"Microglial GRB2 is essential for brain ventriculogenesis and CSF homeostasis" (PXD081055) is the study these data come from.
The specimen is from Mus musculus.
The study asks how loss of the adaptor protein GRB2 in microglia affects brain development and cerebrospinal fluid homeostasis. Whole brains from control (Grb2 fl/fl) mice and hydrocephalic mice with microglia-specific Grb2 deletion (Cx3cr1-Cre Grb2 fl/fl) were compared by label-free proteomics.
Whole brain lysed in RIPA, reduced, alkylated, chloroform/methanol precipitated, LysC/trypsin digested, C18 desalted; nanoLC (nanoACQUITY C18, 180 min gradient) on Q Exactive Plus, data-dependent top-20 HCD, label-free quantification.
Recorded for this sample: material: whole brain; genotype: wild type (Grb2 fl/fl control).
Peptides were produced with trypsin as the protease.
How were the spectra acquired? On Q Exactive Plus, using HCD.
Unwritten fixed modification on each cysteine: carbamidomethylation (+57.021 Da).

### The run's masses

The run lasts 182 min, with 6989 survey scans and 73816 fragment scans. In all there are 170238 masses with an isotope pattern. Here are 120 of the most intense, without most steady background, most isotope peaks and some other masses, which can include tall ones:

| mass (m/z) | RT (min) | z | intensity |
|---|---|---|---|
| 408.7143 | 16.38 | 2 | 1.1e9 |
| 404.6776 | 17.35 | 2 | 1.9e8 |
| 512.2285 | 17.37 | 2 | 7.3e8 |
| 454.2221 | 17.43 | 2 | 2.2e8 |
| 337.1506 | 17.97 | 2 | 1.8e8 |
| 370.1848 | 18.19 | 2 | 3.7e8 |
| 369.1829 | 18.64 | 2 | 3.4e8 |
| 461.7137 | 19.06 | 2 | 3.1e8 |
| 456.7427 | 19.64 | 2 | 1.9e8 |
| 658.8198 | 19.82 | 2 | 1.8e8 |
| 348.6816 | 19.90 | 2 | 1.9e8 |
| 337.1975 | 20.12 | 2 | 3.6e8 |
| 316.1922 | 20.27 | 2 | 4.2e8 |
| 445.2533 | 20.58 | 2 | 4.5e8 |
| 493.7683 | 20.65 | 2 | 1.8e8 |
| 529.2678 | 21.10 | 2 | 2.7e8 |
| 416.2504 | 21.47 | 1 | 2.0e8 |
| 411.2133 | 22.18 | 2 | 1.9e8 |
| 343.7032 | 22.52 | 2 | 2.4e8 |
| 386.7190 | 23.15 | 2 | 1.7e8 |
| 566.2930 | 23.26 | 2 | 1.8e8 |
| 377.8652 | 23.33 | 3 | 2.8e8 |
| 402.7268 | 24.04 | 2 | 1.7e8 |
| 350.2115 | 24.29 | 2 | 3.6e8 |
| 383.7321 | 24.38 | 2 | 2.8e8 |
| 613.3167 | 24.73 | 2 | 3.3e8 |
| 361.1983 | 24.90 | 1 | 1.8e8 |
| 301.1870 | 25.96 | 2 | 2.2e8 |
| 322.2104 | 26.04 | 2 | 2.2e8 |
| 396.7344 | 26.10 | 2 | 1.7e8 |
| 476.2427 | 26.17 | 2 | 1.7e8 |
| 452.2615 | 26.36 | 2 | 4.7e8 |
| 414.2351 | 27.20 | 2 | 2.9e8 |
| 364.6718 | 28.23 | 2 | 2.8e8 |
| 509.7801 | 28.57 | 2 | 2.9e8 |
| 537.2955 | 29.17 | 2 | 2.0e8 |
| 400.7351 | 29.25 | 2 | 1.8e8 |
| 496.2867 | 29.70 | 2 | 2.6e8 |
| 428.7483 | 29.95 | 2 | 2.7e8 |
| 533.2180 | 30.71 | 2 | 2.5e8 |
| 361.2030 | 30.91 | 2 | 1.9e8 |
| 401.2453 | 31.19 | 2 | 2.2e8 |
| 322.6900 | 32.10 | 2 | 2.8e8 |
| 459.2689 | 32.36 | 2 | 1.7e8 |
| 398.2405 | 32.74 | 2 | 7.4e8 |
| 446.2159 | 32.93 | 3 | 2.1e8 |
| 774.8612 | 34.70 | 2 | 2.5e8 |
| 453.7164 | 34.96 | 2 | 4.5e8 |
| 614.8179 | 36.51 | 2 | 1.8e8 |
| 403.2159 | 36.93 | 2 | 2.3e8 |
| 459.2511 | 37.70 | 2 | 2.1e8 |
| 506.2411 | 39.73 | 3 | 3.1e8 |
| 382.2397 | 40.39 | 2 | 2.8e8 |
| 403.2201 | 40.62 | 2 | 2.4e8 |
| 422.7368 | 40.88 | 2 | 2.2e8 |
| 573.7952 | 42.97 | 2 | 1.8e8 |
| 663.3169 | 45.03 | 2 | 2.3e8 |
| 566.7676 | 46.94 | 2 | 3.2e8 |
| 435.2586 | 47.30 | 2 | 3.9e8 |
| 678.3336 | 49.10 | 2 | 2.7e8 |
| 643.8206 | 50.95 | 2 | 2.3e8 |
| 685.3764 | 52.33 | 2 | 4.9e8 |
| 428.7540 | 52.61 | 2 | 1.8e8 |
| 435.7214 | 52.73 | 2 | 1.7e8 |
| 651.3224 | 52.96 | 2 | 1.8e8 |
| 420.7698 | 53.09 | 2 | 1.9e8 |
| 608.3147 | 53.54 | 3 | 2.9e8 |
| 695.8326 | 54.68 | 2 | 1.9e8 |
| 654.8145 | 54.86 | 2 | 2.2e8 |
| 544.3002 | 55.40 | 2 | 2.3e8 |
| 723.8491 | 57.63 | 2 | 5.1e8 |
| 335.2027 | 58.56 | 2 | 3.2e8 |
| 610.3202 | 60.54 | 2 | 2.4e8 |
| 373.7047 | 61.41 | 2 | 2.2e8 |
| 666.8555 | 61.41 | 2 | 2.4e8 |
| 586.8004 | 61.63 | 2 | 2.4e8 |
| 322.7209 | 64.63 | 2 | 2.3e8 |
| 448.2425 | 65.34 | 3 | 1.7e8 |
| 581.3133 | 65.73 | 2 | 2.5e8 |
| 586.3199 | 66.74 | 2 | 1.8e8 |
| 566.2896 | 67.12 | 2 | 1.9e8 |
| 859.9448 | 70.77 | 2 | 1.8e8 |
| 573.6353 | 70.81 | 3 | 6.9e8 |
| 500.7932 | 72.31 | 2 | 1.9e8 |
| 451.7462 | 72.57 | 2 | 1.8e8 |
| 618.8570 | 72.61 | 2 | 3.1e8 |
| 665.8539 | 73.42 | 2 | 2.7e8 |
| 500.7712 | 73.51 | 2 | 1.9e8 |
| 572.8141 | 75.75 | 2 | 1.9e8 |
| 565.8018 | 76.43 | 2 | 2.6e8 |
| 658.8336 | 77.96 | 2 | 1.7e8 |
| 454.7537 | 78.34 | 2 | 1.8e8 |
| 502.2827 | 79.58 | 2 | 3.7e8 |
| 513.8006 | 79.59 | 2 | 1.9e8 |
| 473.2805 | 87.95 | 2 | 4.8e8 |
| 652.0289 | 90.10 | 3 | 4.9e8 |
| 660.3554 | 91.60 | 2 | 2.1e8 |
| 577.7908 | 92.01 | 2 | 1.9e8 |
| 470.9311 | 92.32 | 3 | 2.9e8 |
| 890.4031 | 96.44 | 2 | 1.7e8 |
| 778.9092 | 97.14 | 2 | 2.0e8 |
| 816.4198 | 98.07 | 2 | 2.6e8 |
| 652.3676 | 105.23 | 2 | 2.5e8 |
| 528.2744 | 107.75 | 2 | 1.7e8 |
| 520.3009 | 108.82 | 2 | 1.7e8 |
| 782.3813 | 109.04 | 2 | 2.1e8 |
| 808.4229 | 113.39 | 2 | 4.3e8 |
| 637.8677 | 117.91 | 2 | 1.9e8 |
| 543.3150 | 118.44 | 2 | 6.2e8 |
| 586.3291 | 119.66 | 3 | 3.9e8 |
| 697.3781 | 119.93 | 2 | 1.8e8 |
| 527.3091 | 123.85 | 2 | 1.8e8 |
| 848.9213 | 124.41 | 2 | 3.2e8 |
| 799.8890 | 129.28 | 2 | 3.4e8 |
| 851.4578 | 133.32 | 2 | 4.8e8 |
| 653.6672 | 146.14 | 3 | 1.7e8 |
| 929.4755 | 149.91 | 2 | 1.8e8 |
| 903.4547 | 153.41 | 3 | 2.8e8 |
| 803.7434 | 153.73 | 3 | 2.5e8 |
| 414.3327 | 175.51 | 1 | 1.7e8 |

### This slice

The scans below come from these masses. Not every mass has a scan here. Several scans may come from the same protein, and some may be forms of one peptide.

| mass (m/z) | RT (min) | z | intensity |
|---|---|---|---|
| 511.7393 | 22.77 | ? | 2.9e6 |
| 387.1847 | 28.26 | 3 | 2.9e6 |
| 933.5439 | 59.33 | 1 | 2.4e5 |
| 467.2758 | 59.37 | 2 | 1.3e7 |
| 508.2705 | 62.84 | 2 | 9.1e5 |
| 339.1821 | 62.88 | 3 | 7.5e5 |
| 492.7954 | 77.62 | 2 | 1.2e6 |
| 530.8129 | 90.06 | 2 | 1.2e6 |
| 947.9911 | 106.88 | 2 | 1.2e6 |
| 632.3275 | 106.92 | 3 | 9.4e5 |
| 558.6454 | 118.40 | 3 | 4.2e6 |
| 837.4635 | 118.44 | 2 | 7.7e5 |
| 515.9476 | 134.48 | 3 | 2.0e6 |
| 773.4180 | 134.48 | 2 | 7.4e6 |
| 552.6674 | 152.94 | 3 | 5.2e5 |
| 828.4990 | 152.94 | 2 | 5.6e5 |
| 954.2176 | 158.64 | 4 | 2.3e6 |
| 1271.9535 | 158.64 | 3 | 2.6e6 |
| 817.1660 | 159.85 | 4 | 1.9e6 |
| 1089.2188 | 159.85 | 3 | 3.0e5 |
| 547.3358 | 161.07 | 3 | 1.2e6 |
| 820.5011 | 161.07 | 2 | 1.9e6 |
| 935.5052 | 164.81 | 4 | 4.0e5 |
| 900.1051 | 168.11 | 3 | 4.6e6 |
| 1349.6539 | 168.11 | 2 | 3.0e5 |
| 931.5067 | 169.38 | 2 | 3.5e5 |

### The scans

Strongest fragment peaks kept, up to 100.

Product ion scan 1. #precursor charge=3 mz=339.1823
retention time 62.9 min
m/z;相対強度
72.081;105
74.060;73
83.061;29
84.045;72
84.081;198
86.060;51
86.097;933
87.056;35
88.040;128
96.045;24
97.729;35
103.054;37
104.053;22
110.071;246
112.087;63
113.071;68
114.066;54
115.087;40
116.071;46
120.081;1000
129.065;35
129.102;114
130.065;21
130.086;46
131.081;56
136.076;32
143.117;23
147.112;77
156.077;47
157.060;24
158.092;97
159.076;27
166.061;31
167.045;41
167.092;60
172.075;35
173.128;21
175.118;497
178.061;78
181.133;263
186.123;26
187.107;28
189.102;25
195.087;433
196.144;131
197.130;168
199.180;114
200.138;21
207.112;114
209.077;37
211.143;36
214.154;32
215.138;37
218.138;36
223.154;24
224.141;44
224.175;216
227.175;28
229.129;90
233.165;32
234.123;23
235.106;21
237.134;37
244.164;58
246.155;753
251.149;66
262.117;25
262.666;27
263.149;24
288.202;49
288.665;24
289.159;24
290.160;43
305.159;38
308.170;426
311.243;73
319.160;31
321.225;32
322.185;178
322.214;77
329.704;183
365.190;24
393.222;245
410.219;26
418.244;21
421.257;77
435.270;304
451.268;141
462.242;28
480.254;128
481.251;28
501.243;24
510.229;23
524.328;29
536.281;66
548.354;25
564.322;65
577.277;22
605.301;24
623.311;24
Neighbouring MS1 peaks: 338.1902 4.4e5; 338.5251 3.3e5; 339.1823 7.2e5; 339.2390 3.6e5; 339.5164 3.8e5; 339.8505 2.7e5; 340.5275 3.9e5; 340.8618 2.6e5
Matched peaks: y1 = 175.118, y2 = 246.155, y3 = 393.222, y4 = 480.254, b2 = 195.087, b3 = 308.170, b4 = 421.257, b5 = 536.281, b6 = 623.311, y1-NH3 = 158.092, y2-NH3 = 229.129, y4-H2O = 462.242, y5-H2O = 577.277, b3-H2O = 290.160, b6-H2O = 605.301, a2 = 167.092, internal-LL-CO = 199.180, internal-SF-CO = 207.112, internal-HL-CO = 223.154, internal-LL = 227.175, internal-SF = 235.106, internal-HL = 251.149, imm L/I = 86.097, imm D = 88.040, imm H = 110.071, imm R-NH3 = 112.087, imm F = 120.081
Ranked matches:
* GHLLDSFAR - 0.99

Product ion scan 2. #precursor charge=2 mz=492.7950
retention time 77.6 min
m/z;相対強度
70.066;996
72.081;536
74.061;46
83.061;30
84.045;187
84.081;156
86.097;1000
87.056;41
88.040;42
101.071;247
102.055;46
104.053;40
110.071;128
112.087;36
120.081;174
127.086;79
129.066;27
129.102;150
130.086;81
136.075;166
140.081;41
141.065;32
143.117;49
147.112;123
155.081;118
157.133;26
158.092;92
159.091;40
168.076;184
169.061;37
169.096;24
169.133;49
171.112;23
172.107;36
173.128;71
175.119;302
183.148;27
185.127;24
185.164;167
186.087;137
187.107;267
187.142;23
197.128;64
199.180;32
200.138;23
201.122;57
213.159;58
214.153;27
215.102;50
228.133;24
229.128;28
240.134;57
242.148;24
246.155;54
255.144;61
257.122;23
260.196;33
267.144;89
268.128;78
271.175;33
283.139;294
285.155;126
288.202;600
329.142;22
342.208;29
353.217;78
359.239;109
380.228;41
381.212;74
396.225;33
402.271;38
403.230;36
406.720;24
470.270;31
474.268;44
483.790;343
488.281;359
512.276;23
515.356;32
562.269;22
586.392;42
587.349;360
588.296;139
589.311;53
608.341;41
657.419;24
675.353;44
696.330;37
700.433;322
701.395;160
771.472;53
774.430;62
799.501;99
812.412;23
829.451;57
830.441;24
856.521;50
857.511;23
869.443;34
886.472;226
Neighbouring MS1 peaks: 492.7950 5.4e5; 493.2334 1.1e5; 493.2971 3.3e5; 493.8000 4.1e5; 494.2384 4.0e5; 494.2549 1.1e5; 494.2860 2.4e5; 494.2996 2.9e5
Matched peaks: y1 = 175.119, y2 = 246.155, y3 = 359.239, y4 = 488.281, y5 = 587.349, y6 = 700.433, y7 = 799.501, y8 = 856.521, b2 = 186.087, b3 = 285.155, y2-NH3 = 229.128, y4-H2O = 470.270, b2-H2O = 168.076, b2-NH3 = 169.061, b3-H2O = 267.144, b3-NH3 = 268.128, b4-H2O = 380.228, b4-NH3 = 381.212, b6-H2O = 608.341, a1 = 101.071, a2 = 158.092, parent-H2O++ = 483.790, internal-LA-CO = 157.133, internal-LA = 185.127, internal-VL-CO = 185.164, internal-VL = 213.159, imm V = 72.081, imm E-H2O = 84.045, imm L/I = 86.097, imm E = 102.055, imm R-NH3 = 112.087
Ranked matches:
* QGVLVELAR - 0.99

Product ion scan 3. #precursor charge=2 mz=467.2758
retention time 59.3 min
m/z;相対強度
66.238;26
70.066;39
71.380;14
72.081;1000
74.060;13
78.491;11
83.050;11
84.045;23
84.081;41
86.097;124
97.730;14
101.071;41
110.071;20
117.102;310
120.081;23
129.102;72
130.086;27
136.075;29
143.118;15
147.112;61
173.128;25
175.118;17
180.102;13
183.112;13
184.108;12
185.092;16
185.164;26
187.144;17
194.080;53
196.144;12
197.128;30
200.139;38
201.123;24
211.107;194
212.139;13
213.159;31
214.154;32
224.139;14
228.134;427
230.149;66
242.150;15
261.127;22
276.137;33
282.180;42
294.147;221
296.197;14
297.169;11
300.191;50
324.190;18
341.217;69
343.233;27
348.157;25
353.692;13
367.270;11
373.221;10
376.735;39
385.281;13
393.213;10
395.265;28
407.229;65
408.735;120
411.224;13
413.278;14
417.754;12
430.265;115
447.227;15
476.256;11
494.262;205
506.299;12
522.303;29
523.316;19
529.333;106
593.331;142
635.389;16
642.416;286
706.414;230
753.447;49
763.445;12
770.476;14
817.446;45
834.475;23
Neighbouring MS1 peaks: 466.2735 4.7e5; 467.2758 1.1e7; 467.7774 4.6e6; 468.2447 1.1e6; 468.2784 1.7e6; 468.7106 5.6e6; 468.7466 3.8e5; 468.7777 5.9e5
Matched peaks: y1 = 147.112, y2 = 294.147, y3 = 407.229, y4 = 494.262, y5 = 593.331, y5++ = 297.169, y6 = 706.414, y7 = 834.475, b2 = 228.134, b3 = 341.217, y1-H2O = 129.102, y1-NH3 = 130.086, y2-CH4SO = 230.149, y2-H2O = 276.137, y3-CH4SO = 343.233, y4-CH4SO = 430.265, y4-H2O = 476.256, y5-CH4SO = 529.333, y6-CH4SO = 642.416, y7-CH4SO = 770.476, y7-NH3 = 817.446, y7-H2O++ = 408.735, b2-NH3 = 211.107, b3-NH3 = 324.190, a2 = 200.139, internal-SI-CO = 173.128, internal-SI-H2O = 183.112, internal-LV-CO = 185.164, internal-SI = 201.123, internal-LV = 213.159, internal-QL-CO = 214.154, internal-QL = 242.150, internal-IM(ox) = 261.127, internal-LVS-H2O = 282.180, internal-LVS = 300.191, internal-SIM(ox) = 348.157, internal-LVSI = 413.278, internal-VSIM(ox) = 447.227, imm V = 72.081, imm Q-NH3 = 84.045, imm K-NH3 = 84.081, imm L/I = 86.097, imm Q = 101.071
Ranked matches:
* VQLVSIM(ox)K - 0.99

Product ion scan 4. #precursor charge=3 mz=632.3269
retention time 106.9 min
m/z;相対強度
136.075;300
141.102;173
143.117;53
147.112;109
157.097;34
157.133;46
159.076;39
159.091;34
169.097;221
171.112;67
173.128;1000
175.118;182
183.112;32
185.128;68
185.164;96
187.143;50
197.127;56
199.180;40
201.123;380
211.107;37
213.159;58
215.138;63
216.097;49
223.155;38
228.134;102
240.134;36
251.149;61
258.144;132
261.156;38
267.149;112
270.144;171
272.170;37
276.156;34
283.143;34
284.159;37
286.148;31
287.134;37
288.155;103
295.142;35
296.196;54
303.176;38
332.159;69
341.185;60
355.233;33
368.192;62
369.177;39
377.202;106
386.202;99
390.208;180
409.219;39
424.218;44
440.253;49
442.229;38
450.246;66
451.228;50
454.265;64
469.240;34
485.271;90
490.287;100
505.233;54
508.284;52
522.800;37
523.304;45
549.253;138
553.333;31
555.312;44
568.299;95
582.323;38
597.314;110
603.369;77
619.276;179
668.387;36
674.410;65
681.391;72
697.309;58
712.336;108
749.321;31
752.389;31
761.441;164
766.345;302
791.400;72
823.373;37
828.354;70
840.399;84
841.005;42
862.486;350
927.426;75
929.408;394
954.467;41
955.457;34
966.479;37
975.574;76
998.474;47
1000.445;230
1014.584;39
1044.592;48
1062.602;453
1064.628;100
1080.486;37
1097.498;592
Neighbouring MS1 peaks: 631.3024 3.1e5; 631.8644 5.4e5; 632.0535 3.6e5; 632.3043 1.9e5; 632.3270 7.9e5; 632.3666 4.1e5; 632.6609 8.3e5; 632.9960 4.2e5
Matched peaks: y1 = 175.118, y2 = 303.176, y3 = 390.208, y4 = 505.233, y5 = 619.276, y6 = 766.345, y7 = 929.408, y8 = 1000.445, y9 = 1097.498, y9++ = 549.253, b2 = 228.134, b4 = 386.202, b5 = 485.271, y2-NH3 = 286.148, y6-NH3 = 749.321, b2-NH3 = 211.107, b4-H2O = 368.192, b4-NH3 = 369.177, b7-H2O = 681.391, internal-SAV-H2O = 240.134, internal-SAV = 258.144, internal-QSA = 287.134, internal-PAY = 332.159, imm Y = 136.075
Ranked matches:
* VQSAVITVPAYFNDSQR - 0.99
Probable co-eluting peptide: HPVSLEQYLMEGSYNK, 3+, precursor 632.31. Ions: y1 = 147.112, y2 = 261.156, y3 = 424.218, y6 = 697.309, b7 = 791.400, y7 = 828.354, b8 = 954.467

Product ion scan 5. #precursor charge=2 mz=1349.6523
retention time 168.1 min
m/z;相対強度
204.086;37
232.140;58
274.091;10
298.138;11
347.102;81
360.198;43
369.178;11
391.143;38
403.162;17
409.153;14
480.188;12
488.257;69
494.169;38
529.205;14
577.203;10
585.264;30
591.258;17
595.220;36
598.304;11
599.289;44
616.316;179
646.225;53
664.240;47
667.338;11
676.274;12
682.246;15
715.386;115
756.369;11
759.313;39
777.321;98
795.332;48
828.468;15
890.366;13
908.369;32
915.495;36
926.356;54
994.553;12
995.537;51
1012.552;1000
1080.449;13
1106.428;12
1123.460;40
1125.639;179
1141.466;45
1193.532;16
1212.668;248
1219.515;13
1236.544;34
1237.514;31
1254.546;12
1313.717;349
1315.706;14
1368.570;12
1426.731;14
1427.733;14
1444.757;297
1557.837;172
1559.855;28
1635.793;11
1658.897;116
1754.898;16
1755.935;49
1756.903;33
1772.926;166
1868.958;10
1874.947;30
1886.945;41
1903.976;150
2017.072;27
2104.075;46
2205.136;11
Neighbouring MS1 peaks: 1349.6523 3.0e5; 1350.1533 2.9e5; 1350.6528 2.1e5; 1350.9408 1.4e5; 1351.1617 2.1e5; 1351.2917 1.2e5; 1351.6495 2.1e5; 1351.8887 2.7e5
Matched peaks: y2 = 232.140, y3 = 360.198, y4 = 488.257, y5 = 616.316, y6 = 715.386, y7 = 828.468, y8 = 915.495, y9 = 1012.552, y10 = 1125.639, y11 = 1212.668, y12 = 1313.717, y13 = 1444.757, y14 = 1557.837, y15 = 1658.897, y16 = 1772.926, y17 = 1903.976, y18 = 2017.072, y19 = 2104.075, y20 = 2205.136, b3 = 347.102, b4 = 494.169, b5 = 595.220, b6 = 682.246, b7 = 795.332, b10 = 1141.466, b11 = 1254.546, y5-NH3 = 599.289, y9-H2O = 994.553, y9-NH3 = 995.537, y13-H2O = 1426.731, y13-NH3 = 1427.733, y17-NH3 = 1886.945, b5-H2O = 577.203, b6-H2O = 664.240, b7-H2O = 777.321, b8-H2O = 908.369, b10-H2O = 1123.460, b11-H2O = 1236.544, b11-NH3 = 1237.514, b12-NH3 = 1368.570, internal-CFT-H2O = 391.143, internal-CFT = 409.153, internal-ACFT = 480.188
Ranked matches:
* DACFTSLMNTLMTSLPSLVQQQGR - 0.99

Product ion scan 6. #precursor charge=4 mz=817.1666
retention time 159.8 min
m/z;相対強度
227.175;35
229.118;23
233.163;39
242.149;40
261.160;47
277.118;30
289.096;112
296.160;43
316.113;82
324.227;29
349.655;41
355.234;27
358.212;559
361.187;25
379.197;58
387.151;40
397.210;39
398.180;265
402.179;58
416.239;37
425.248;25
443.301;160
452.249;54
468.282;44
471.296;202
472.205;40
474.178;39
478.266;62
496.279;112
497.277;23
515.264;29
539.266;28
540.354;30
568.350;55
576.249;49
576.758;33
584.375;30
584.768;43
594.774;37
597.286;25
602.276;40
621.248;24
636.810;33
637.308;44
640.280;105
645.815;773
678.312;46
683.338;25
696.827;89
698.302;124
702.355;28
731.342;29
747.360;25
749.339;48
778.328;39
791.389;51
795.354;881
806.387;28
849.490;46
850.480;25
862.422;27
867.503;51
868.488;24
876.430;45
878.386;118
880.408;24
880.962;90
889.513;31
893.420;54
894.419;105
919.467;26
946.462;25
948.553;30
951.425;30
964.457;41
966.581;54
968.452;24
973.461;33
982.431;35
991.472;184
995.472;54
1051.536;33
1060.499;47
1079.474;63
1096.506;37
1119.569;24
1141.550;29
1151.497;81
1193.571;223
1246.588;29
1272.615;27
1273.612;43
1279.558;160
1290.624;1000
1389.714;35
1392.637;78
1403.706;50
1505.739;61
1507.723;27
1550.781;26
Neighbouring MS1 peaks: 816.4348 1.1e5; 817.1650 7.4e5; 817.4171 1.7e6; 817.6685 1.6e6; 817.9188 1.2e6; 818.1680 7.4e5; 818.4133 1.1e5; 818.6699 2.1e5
Matched peaks: y3 = 472.205, y5 = 698.302, y5++ = 349.655, y6 = 795.354, y6++ = 398.180, y7 = 894.419, y8 = 995.472, y9 = 1096.506, y10 = 1193.571, y10++ = 597.286, y11 = 1290.624, y11++ = 645.815, y12 = 1403.706, y12++ = 702.355, y13 = 1550.781, y15++ = 880.962, b3 = 316.113, b4 = 387.151, b5 = 474.178, b6 = 602.276, b7 = 749.339, b8 = 878.386, b9 = 991.472, b10 = 1151.497, b10++ = 576.249, b11 = 1279.558, b11++ = 640.280, b12 = 1392.637, b12++ = 696.827, b13 = 1505.739, y6-NH3 = 778.328, y9-NH3 = 1079.474, y11-H2O = 1272.615, y11-NH3 = 1273.612, y11-H2O++ = 636.810, y11-NH3++ = 637.308, b7-H2O = 731.342, b9-H2O = 973.461, internal-LL = 227.175, internal-LF-CO = 233.163, internal-QL = 242.149, internal-LF = 261.160, internal-FE = 277.118, internal-CQ = 289.096, internal-PPT = 296.160, internal-LLP = 324.227, internal-QLL = 355.234, internal-PLF = 358.212, internal-PPTT = 397.210, internal-LCQ = 402.179, internal-LPLF = 471.296, internal-LCQL = 515.264, internal-PLFLP = 568.350
Ranked matches:
* AEDASKFELCQLLPLFLPPTTVPPECHR - 0.99

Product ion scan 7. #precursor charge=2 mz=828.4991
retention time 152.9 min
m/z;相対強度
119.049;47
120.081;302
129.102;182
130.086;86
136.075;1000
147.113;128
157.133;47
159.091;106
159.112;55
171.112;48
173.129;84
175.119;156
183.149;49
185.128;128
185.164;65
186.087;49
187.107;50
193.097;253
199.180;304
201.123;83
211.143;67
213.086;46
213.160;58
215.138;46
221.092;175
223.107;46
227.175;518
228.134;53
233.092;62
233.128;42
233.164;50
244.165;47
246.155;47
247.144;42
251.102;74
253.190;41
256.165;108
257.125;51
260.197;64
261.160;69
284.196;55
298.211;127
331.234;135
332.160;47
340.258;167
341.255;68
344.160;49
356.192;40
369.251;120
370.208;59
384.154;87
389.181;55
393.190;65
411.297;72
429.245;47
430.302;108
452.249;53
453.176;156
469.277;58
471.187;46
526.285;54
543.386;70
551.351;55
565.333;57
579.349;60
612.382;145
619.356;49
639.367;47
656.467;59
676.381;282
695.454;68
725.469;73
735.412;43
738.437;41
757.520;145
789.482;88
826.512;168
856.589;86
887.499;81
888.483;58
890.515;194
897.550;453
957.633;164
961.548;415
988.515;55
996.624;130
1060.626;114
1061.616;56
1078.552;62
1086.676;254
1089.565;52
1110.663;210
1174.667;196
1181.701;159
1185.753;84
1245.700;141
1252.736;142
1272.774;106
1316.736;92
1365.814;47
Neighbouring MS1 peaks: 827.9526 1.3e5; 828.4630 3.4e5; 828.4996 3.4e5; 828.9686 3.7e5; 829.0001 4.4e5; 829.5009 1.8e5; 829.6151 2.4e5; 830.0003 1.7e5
Matched peaks: y1 = 175.119, y2 = 246.155, y3 = 393.190, y5 = 619.356, y6 = 676.381, y8 = 890.515, y9 = 961.548, y10 = 1060.626, y11 = 1174.667, y12 = 1245.700, y13 = 1316.736, b2 = 227.175, b3 = 340.258, b4 = 411.297, b7 = 695.454, y6-CH4SO = 612.382, y7-CH4SO = 725.469, y8-CH4SO = 826.512, y9-CH4SO = 897.550, y10-CH4SO = 996.624, y11-CH4SO = 1110.663, y12-CH4SO = 1181.701, y13-CH4SO = 1252.736, y14-CH4SO = 1365.814, b6-NH3 = 579.349, a2 = 199.180, internal-LAA = 256.165, internal-AAN = 257.125, internal-LGL = 284.196, internal-LLA = 298.211, internal-AANV = 356.192, internal-LLAA = 369.251, internal-LAAN = 370.208
Ranked matches:
* LLLAANVATLGLLM(ox)AR - 0.99

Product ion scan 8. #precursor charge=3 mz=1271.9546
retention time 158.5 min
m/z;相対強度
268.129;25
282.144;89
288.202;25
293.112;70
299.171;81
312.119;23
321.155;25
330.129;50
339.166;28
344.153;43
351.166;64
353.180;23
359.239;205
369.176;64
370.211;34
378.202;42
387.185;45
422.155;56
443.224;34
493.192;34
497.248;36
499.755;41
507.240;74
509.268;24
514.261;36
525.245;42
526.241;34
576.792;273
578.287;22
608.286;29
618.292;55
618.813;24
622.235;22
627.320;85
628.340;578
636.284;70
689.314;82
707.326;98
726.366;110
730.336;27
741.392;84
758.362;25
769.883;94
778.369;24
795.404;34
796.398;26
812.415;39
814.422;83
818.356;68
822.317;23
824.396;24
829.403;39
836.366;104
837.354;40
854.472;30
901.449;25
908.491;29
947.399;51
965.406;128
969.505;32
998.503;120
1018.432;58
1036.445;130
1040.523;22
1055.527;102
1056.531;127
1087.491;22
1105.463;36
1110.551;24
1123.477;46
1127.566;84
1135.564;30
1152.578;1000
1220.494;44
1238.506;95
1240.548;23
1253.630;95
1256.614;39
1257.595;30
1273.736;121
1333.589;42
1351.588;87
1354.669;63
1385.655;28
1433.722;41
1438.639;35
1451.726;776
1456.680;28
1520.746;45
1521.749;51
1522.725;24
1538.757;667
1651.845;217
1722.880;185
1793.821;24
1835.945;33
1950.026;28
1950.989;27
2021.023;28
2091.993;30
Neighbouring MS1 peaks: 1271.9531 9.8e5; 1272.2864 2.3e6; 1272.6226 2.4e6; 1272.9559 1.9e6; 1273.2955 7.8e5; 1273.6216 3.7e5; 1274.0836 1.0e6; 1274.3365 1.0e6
Matched peaks: y2 = 288.202, y3 = 359.239, y6 = 628.340, y7 = 814.422, y8 = 901.449, y9 = 998.503, y9++ = 499.755, y10 = 1055.527, y11 = 1152.578, y11++ = 576.792, y12 = 1253.630, y12++ = 627.320, y13 = 1354.669, y14 = 1451.726, y14++ = 726.366, y15 = 1538.757, y15++ = 769.883, y16 = 1651.845, y17 = 1722.880, y18 = 1835.945, y19 = 1950.026, y20 = 2021.023, b3 = 378.202, b4 = 507.240, b5 = 636.284, b6 = 707.326, b7 = 836.366, b8 = 965.406, b9 = 1036.445, b10 = 1123.477, b11 = 1238.506, b12 = 1351.588, b16 = 1793.821, y5-NH3 = 514.261, y11-NH3 = 1135.564, y14-H2O = 1433.722, y15-H2O = 1520.746, b6-H2O = 689.314, b7-H2O = 818.356, b8-H2O = 947.399, b9-H2O = 1018.432, b10-H2O = 1105.463, b11-H2O = 1220.494, b12-H2O = 1333.589, internal-YE = 293.112, internal-QVA = 299.171, internal-EEA-H2O = 312.119, internal-EEA = 330.129, internal-PGPS = 339.166, internal-SQQ = 344.153, internal-TPGP = 353.180, internal-ANLA = 370.211, internal-ASDI = 387.185, internal-YEE = 422.155, internal-SQQV = 443.224, internal-YEEA = 493.192, internal-PGPSW = 525.245, y10 iso1 = 1056.531, y15-H2O iso1 = 1521.749
Ranked matches:
* TLYEEAEEASDISQQVANLAISPTTPGPSWPGDALR - 0.99

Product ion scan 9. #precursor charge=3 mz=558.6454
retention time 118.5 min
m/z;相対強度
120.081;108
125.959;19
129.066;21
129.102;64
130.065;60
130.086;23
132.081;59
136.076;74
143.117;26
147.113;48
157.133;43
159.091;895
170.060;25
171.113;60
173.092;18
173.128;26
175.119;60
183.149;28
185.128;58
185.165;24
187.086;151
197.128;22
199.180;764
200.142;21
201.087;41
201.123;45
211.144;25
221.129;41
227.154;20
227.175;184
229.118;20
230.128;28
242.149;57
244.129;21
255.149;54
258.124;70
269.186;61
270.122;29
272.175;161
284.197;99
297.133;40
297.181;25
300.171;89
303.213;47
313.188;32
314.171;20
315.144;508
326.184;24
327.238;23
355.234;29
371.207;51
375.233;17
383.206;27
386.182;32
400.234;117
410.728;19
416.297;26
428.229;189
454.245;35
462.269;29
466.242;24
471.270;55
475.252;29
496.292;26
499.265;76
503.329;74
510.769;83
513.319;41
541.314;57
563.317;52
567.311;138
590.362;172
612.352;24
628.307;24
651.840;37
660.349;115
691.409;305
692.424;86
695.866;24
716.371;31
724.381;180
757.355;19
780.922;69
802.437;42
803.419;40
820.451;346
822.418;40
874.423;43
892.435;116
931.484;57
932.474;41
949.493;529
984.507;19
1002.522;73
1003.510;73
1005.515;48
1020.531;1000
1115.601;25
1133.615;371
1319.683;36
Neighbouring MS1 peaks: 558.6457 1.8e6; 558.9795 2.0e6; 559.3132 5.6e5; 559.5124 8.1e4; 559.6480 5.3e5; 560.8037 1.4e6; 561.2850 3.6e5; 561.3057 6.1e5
Matched peaks: y1 = 147.113, y2 = 303.213, y3 = 416.297, y4 = 503.329, y5 = 590.362, y6 = 691.409, y7 = 820.451, y7++ = 410.728, y8 = 949.493, y8++ = 475.252, y9 = 1020.531, y9++ = 510.769, y10 = 1133.615, y10++ = 567.311, y11 = 1319.683, y11++ = 660.349, y12++ = 695.866, y13++ = 724.381, y14++ = 780.922, b2 = 227.175, b3 = 284.197, b4 = 355.234, b5 = 541.314, y1-H2O = 129.102, y1-NH3 = 130.086, y3-NH3++ = 200.142, y7-H2O = 802.437, y7-NH3 = 803.419, y8-H2O = 931.484, y8-NH3 = 932.474, y8-H2O++ = 466.242, y9-H2O = 1002.522, y9-NH3 = 1003.510, y10-H2O = 1115.601, y11-NH3++ = 651.840, a2 = 199.180, a4 = 327.238, a5 = 513.319, internal-GA = 129.066, internal-LG-CO = 143.117, internal-LA-CO = 157.133, internal-LG = 171.113, internal-AE-CO = 173.092, internal-SL-CO = 173.128, internal-LA = 185.128, internal-AE = 201.087, internal-SL = 201.123, internal-AW-CO = 230.128, internal-LGA = 242.149, internal-AW = 258.124, internal-WL-CO = 272.175, internal-WL = 300.171, internal-LAE = 314.171, internal-GAW = 315.144, internal-AWL = 371.207, internal-LGAW = 428.229, imm W = 159.091
Ranked matches:
* ILGAWLAEETSSLRK - 0.99

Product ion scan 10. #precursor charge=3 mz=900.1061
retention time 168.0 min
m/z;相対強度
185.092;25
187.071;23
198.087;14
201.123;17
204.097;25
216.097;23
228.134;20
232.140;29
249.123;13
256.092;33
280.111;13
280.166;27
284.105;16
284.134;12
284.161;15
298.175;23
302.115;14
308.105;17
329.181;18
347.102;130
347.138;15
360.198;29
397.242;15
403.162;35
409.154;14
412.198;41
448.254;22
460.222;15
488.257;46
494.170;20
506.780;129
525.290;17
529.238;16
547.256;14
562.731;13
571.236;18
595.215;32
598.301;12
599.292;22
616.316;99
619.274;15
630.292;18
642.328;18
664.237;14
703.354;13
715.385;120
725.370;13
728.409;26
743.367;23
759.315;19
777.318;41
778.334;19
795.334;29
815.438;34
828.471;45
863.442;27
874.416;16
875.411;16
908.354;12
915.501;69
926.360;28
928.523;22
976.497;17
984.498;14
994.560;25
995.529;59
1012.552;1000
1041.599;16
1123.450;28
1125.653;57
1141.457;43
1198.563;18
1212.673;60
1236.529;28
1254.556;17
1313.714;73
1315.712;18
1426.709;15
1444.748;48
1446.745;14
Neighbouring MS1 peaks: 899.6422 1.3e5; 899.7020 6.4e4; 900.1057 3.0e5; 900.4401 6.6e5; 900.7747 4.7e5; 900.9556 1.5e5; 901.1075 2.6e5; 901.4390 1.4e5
Same neutral mass as scan 5, in a different charge state and at about the same time. Shared peaks include scan 5's y5, y6, y7, y8, y9, y11, y12 and y13.
Matched peaks: y2 = 232.140, y3 = 360.198, y4 = 488.257, y5 = 616.316, y6 = 715.385, y7 = 828.471, y8 = 915.501, y9 = 1012.552, y9++ = 506.780, y11 = 1212.673, y12 = 1313.714, y13 = 1444.748, b2 = 187.071, b3 = 347.102, b4 = 494.170, b5 = 595.215, b7 = 795.334, b10 = 1141.457, b11 = 1254.556, y5-NH3 = 599.292, y9-NH3 = 995.529, b6-H2O = 664.237, b7-H2O = 777.318, b8-H2O = 908.354, b10-H2O = 1123.450, b11-H2O = 1236.529, internal-PS = 185.092, internal-NT-H2O = 198.087, internal-SL = 201.123, internal-NT = 216.097, internal-VQ = 228.134, internal-FT = 249.123, internal-CF-CO = 280.111, internal-SLP-H2O = 280.166, internal-SLP = 298.175, internal-CF = 308.105, internal-NTL = 329.181, internal-MNT = 347.138, internal-PSLV = 397.242, internal-CFT = 409.154, internal-LMNT = 460.222
Ranked matches:
* DACFTSLMNTLMTSLPSLVQQQGR - 0.99

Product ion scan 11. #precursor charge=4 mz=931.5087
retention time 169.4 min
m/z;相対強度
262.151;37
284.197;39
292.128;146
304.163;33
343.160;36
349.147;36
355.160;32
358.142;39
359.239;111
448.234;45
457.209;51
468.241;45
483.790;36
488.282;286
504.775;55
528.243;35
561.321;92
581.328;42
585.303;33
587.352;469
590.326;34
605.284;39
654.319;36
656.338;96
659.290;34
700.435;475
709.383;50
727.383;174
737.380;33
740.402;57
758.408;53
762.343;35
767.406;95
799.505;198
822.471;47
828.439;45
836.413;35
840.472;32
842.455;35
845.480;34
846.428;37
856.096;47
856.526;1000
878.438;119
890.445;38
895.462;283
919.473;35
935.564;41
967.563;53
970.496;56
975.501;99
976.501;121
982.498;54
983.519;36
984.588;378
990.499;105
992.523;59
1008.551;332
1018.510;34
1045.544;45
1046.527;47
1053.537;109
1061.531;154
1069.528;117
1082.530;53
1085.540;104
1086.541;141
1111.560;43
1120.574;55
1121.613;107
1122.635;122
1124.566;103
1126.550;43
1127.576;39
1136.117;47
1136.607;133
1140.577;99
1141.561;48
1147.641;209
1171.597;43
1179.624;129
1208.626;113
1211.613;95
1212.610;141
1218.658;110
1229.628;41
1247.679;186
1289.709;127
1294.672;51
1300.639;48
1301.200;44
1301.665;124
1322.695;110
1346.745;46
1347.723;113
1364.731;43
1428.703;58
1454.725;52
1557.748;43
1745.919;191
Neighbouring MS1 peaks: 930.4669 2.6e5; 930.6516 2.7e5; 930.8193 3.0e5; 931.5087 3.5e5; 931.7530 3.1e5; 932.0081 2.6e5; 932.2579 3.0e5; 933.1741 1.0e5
Matched peaks: y3 = 359.239, y4 = 488.282, y5 = 587.352, y6 = 700.435, y7 = 799.505, y8 = 856.526, y9 = 984.588, y10 = 1147.641, y12 = 1289.709, y16 = 1745.919, y21++ = 1136.117, y22++ = 1179.624, y25++ = 1301.200, b5 = 654.319, b6 = 767.406, b7 = 895.462, b8 = 1008.551, b12 = 1364.731, y9-NH3 = 967.563, y9-H2O++ = 483.790, y21-NH3++ = 1127.576, b7-NH3 = 878.438, b11-H2O = 1247.679, b12-H2O = 1346.745, b12-NH3 = 1347.723, b22-NH3++ = 1208.626, internal-LLG = 284.197, internal-YQ = 292.128, internal-YQG = 349.147, internal-PQE = 355.160, internal-PEM = 358.142, internal-PEMV = 457.209, internal-PQEL = 468.241, internal-PQELL = 581.328, internal-PQELLQ = 709.383
Ranked matches:
* WPQELLQLLGSVSPNSVKPEMVAAYQGVLVELAR selected as M+1 - 0.98

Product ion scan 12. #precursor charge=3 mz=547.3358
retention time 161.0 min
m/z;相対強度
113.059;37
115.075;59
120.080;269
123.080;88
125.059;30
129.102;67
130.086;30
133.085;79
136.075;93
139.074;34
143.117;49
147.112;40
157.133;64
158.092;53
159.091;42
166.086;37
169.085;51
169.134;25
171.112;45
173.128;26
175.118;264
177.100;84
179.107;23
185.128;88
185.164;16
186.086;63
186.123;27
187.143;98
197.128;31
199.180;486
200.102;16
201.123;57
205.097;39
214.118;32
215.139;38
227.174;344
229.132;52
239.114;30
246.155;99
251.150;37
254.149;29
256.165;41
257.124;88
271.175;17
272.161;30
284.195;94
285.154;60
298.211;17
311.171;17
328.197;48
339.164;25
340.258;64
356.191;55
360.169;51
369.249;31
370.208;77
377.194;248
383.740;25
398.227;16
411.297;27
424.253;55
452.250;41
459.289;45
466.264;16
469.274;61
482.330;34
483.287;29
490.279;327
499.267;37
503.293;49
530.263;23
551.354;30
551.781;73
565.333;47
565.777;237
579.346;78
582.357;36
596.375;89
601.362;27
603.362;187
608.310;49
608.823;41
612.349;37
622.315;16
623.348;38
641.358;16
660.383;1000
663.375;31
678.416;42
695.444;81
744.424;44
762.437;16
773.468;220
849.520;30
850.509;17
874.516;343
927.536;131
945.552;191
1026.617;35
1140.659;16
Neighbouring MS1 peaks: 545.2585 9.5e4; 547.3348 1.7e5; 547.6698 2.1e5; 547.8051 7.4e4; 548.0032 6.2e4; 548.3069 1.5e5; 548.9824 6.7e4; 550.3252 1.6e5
Against scan 7, the neutral mass is about 16.00 Da lighter. Shared peaks include that scan's b2, b3, b4, b7, y1 and y2. Moved by the same mass: scan 7's y3 to 377.194, y5 to 603.362, y6 to 660.383, y8 to 874.516, y9 to 945.552.
Matched peaks: y1 = 175.118, y2 = 246.155, y3 = 377.194, y4 = 490.279, y5 = 603.362, y6 = 660.383, y7 = 773.468, y8 = 874.516, y9 = 945.552, b2 = 227.174, b3 = 340.258, b4 = 411.297, b5 = 482.330, b6 = 596.375, b7 = 695.444, y1-NH3 = 158.092, y2-NH3 = 229.132, y3-NH3 = 360.169, y9-H2O = 927.536, y10-H2O = 1026.617, y11-H2O = 1140.659, b6-NH3 = 579.346, b7-NH3 = 678.416, b9-H2O = 849.520, a2 = 199.180, internal-VA-CO = 143.117, internal-LA-CO = 157.133, internal-VA = 171.112, internal-LA = 185.128, internal-AN = 186.086, internal-NV-CO = 186.123, internal-TL-CO = 187.143, internal-TL-H2O = 197.128, internal-NV = 214.118, internal-TL = 215.139, internal-VAT-H2O = 254.149, internal-LAA = 256.165, internal-AAN = 257.124, internal-VAT = 272.161, internal-LGL = 284.195, internal-ANV = 285.154, internal-LLA = 298.211, internal-AANV = 356.191, internal-LLAA = 369.249, internal-LAAN = 370.208
Ranked matches:
* LLLAANVATLGLLMAR - 0.99

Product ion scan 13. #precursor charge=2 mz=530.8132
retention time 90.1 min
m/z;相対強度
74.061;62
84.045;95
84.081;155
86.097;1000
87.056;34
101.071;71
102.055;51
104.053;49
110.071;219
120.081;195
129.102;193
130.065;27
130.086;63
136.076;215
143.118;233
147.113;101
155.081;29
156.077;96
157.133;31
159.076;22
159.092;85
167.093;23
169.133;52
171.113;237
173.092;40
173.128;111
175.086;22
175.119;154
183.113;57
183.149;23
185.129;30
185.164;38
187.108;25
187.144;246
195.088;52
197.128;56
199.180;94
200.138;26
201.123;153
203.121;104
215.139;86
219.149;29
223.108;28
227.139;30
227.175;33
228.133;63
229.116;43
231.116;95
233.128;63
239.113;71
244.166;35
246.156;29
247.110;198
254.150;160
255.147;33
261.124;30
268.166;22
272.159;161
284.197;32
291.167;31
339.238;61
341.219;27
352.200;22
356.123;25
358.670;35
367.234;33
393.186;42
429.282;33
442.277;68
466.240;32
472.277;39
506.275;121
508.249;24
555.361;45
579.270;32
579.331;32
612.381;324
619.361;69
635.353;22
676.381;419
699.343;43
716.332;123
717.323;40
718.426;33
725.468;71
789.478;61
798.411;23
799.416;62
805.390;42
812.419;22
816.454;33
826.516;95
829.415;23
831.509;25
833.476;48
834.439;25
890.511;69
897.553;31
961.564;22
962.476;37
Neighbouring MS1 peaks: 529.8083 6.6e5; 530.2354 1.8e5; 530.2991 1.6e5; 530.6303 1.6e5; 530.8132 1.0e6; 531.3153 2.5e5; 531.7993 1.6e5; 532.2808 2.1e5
Against scan 7, this peptide measures about 595.37 Da lighter. The peaks in common include that scan's y1, y2, y5, y6 and y8.
Matched peaks: y1 = 175.119, y2 = 246.156, y4 = 506.275, y5 = 619.361, y6 = 676.381, y8 = 890.511, b2 = 171.113, b3 = 272.159, y4-CH4SO = 442.277, y5-CH4SO = 555.361, y6-CH4SO = 612.381, y7-CH4SO = 725.468, y8-CH4SO = 826.516, y9-CH4SO = 897.553, y9-H2O++ = 472.277, b3-H2O = 254.150, b4-H2O = 367.234, a2 = 143.118, a3 = 244.166, internal-LGL = 284.197, imm T = 74.061, imm L/I = 86.097, imm M = 104.053
Ranked matches:
* VATLGLLM(ox)AR - 0.99

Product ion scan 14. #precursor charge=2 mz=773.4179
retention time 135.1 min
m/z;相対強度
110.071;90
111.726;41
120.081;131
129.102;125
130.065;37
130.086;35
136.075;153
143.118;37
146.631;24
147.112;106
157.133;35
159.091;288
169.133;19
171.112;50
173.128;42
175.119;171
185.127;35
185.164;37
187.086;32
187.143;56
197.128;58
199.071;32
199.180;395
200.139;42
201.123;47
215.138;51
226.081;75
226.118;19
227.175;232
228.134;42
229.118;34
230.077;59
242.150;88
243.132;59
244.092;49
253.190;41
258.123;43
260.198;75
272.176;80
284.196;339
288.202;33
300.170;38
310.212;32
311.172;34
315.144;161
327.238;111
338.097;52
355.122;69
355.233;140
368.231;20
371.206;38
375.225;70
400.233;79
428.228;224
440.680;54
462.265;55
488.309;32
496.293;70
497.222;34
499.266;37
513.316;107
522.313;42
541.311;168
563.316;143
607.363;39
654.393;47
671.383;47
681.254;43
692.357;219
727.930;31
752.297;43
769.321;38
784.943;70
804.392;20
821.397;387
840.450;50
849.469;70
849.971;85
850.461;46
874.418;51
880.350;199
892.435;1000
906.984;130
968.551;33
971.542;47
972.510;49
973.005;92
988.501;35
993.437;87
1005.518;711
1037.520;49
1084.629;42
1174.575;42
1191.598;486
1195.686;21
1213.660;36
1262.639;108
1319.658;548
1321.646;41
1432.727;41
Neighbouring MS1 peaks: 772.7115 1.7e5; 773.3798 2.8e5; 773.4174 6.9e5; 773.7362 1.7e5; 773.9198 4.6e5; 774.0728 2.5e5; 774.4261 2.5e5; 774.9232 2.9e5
Compared with scan 9, this peptide measures about 128.09 Da lighter. Recurring here: that scan's b2, b3, b4 and b5. Shifted by that mass: scan 9's y2 to 175.119 (y1 here), y3 to 288.202 (y2 here), y5 to 462.265 (y4 here), y6 to 563.316 (y5 here), y7 to 692.357 (y6 here).
Matched peaks: y1 = 175.119, y2 = 288.202, y4 = 462.265, y5 = 563.316, y6 = 692.357, y7 = 821.397, y8 = 892.435, y9 = 1005.518, y10 = 1191.598, y11 = 1262.639, y12 = 1319.658, y13 = 1432.727, b2 = 227.175, b3 = 284.196, b4 = 355.233, b5 = 541.311, b6 = 654.393, y8-H2O = 874.418, y9-NH3 = 988.501, y10-NH3 = 1174.575, a2 = 199.180, a4 = 327.238, a5 = 513.316, internal-LG-CO = 143.118, internal-LA-CO = 157.133, internal-LG = 171.112, internal-SL-CO = 173.128, internal-LA = 185.127, internal-SL = 201.123, internal-LGA = 242.150, internal-AW = 258.123, internal-WL-CO = 272.176, internal-WL = 300.170, internal-GAW = 315.144, internal-AWL = 371.206, internal-LGAW = 428.228, imm W = 159.091
Ranked matches:
* ILGAWLAEETSSLR - 0.99

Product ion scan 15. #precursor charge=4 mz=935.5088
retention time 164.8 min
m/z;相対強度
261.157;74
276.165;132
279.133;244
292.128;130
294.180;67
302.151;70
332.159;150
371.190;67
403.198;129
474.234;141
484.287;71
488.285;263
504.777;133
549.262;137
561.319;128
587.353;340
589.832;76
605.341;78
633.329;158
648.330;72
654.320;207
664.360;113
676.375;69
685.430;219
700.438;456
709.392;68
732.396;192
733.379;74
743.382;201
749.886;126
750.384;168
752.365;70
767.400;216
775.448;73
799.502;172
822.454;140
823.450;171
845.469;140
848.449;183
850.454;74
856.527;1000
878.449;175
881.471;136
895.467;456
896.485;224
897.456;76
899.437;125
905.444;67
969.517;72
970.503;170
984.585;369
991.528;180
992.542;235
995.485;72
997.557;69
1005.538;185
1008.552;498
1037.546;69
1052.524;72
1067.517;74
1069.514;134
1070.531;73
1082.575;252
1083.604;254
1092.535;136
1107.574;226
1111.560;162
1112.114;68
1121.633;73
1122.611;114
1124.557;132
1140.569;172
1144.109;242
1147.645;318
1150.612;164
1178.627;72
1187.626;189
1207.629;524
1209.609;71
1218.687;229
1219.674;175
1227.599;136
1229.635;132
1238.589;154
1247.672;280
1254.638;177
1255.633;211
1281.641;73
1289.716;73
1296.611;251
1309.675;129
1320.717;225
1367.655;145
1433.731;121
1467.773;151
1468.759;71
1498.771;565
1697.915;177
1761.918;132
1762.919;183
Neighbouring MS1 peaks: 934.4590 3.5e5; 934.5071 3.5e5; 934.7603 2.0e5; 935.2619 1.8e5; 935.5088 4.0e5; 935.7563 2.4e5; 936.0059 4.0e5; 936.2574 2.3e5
Matched peaks: y4 = 488.285, y5 = 587.353, y5++ = 294.180, y6 = 700.438, y7 = 799.502, y8 = 856.527, y9 = 984.585, y10 = 1147.645, y11 = 1218.687, y12 = 1289.716, y16 = 1761.918, y16++ = 881.471, y21++ = 1144.109, y22++ = 1187.626, b5 = 654.320, b6 = 767.400, b7 = 895.467, b8 = 1008.552, b9 = 1121.633, y9-NH3++ = 484.287, y16-CH4SO = 1697.915, y21-CH4SO++ = 1112.114, y22-H2O++ = 1178.627, b6-NH3 = 750.384, b7-NH3 = 878.449, b8-NH3 = 991.528, b11-H2O = 1247.672, internal-QEL = 371.190, internal-PQELLQ = 709.392, y16 iso1 = 1762.919
Ranked matches:
* WPQELLQLLGSVSPNSVKPEM(ox)VAAYQGVLVELAR selected as M+1 - 0.99

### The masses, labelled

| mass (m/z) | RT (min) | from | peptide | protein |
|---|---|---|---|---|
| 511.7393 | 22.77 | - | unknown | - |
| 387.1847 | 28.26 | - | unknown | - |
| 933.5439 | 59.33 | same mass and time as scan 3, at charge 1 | VQLVSIM(ox)K | Ncdn |
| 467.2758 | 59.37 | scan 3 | VQLVSIM(ox)K | Ncdn |
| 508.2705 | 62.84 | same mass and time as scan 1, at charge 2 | GHLLDSFAR | Xpnpep1 |
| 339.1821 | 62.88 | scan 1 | GHLLDSFAR | Xpnpep1 |
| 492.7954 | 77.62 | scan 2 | QGVLVELAR | Ncdn |
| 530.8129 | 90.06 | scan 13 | VATLGLLM(ox)AR | Ncdn |
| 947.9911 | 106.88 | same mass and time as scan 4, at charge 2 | VQSAVITVPAYFNDSQR | Hspa2 |
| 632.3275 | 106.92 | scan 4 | VQSAVITVPAYFNDSQR | Hspa2 |
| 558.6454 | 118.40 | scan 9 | ILGAWLAEETSSLRK | Ncdn |
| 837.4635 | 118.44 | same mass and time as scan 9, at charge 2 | ILGAWLAEETSSLRK | Ncdn |
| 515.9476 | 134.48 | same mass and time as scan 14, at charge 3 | ILGAWLAEETSSLR | Ncdn |
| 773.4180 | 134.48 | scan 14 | ILGAWLAEETSSLR | Ncdn |
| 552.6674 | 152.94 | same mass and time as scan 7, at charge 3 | LLLAANVATLGLLM(ox)AR | Ncdn |
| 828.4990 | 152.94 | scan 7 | LLLAANVATLGLLM(ox)AR | Ncdn |
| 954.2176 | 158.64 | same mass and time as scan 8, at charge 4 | TLYEEAEEASDISQQVANLAISPTTPGPSWPGDALR | Ncdn |
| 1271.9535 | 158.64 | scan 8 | TLYEEAEEASDISQQVANLAISPTTPGPSWPGDALR | Ncdn |
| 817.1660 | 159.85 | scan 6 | AEDASKFELCQLLPLFLPPTTVPPECHR | Ncdn |
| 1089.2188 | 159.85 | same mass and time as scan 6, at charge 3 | AEDASKFELCQLLPLFLPPTTVPPECHR | Ncdn |
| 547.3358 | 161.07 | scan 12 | LLLAANVATLGLLMAR | Ncdn |
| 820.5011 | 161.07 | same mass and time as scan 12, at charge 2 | LLLAANVATLGLLMAR | Ncdn |
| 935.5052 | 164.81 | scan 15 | WPQELLQLLGSVSPNSVKPEM(ox)VAAYQGVLVELAR selected as M+1 | Ncdn |
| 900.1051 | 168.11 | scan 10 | DACFTSLMNTLMTSLPSLVQQQGR | Ncdn |
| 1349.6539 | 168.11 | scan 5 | DACFTSLMNTLMTSLPSLVQQQGR | Ncdn |
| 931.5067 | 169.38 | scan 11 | WPQELLQLLGSVSPNSVKPEMVAAYQGVLVELAR selected as M+1 | Ncdn |

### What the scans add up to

- Scans 2, 3, 5, 6, 7, 8, 9, 10, 11, 12, 13, 14 and 15: 10 peptides of Neurochondrin (Ncdn, Q9Z0E0). These scans cover residues 232-259, 362-369, 398-412, 427-462, 539-578 and 663-696 of its 729 residues.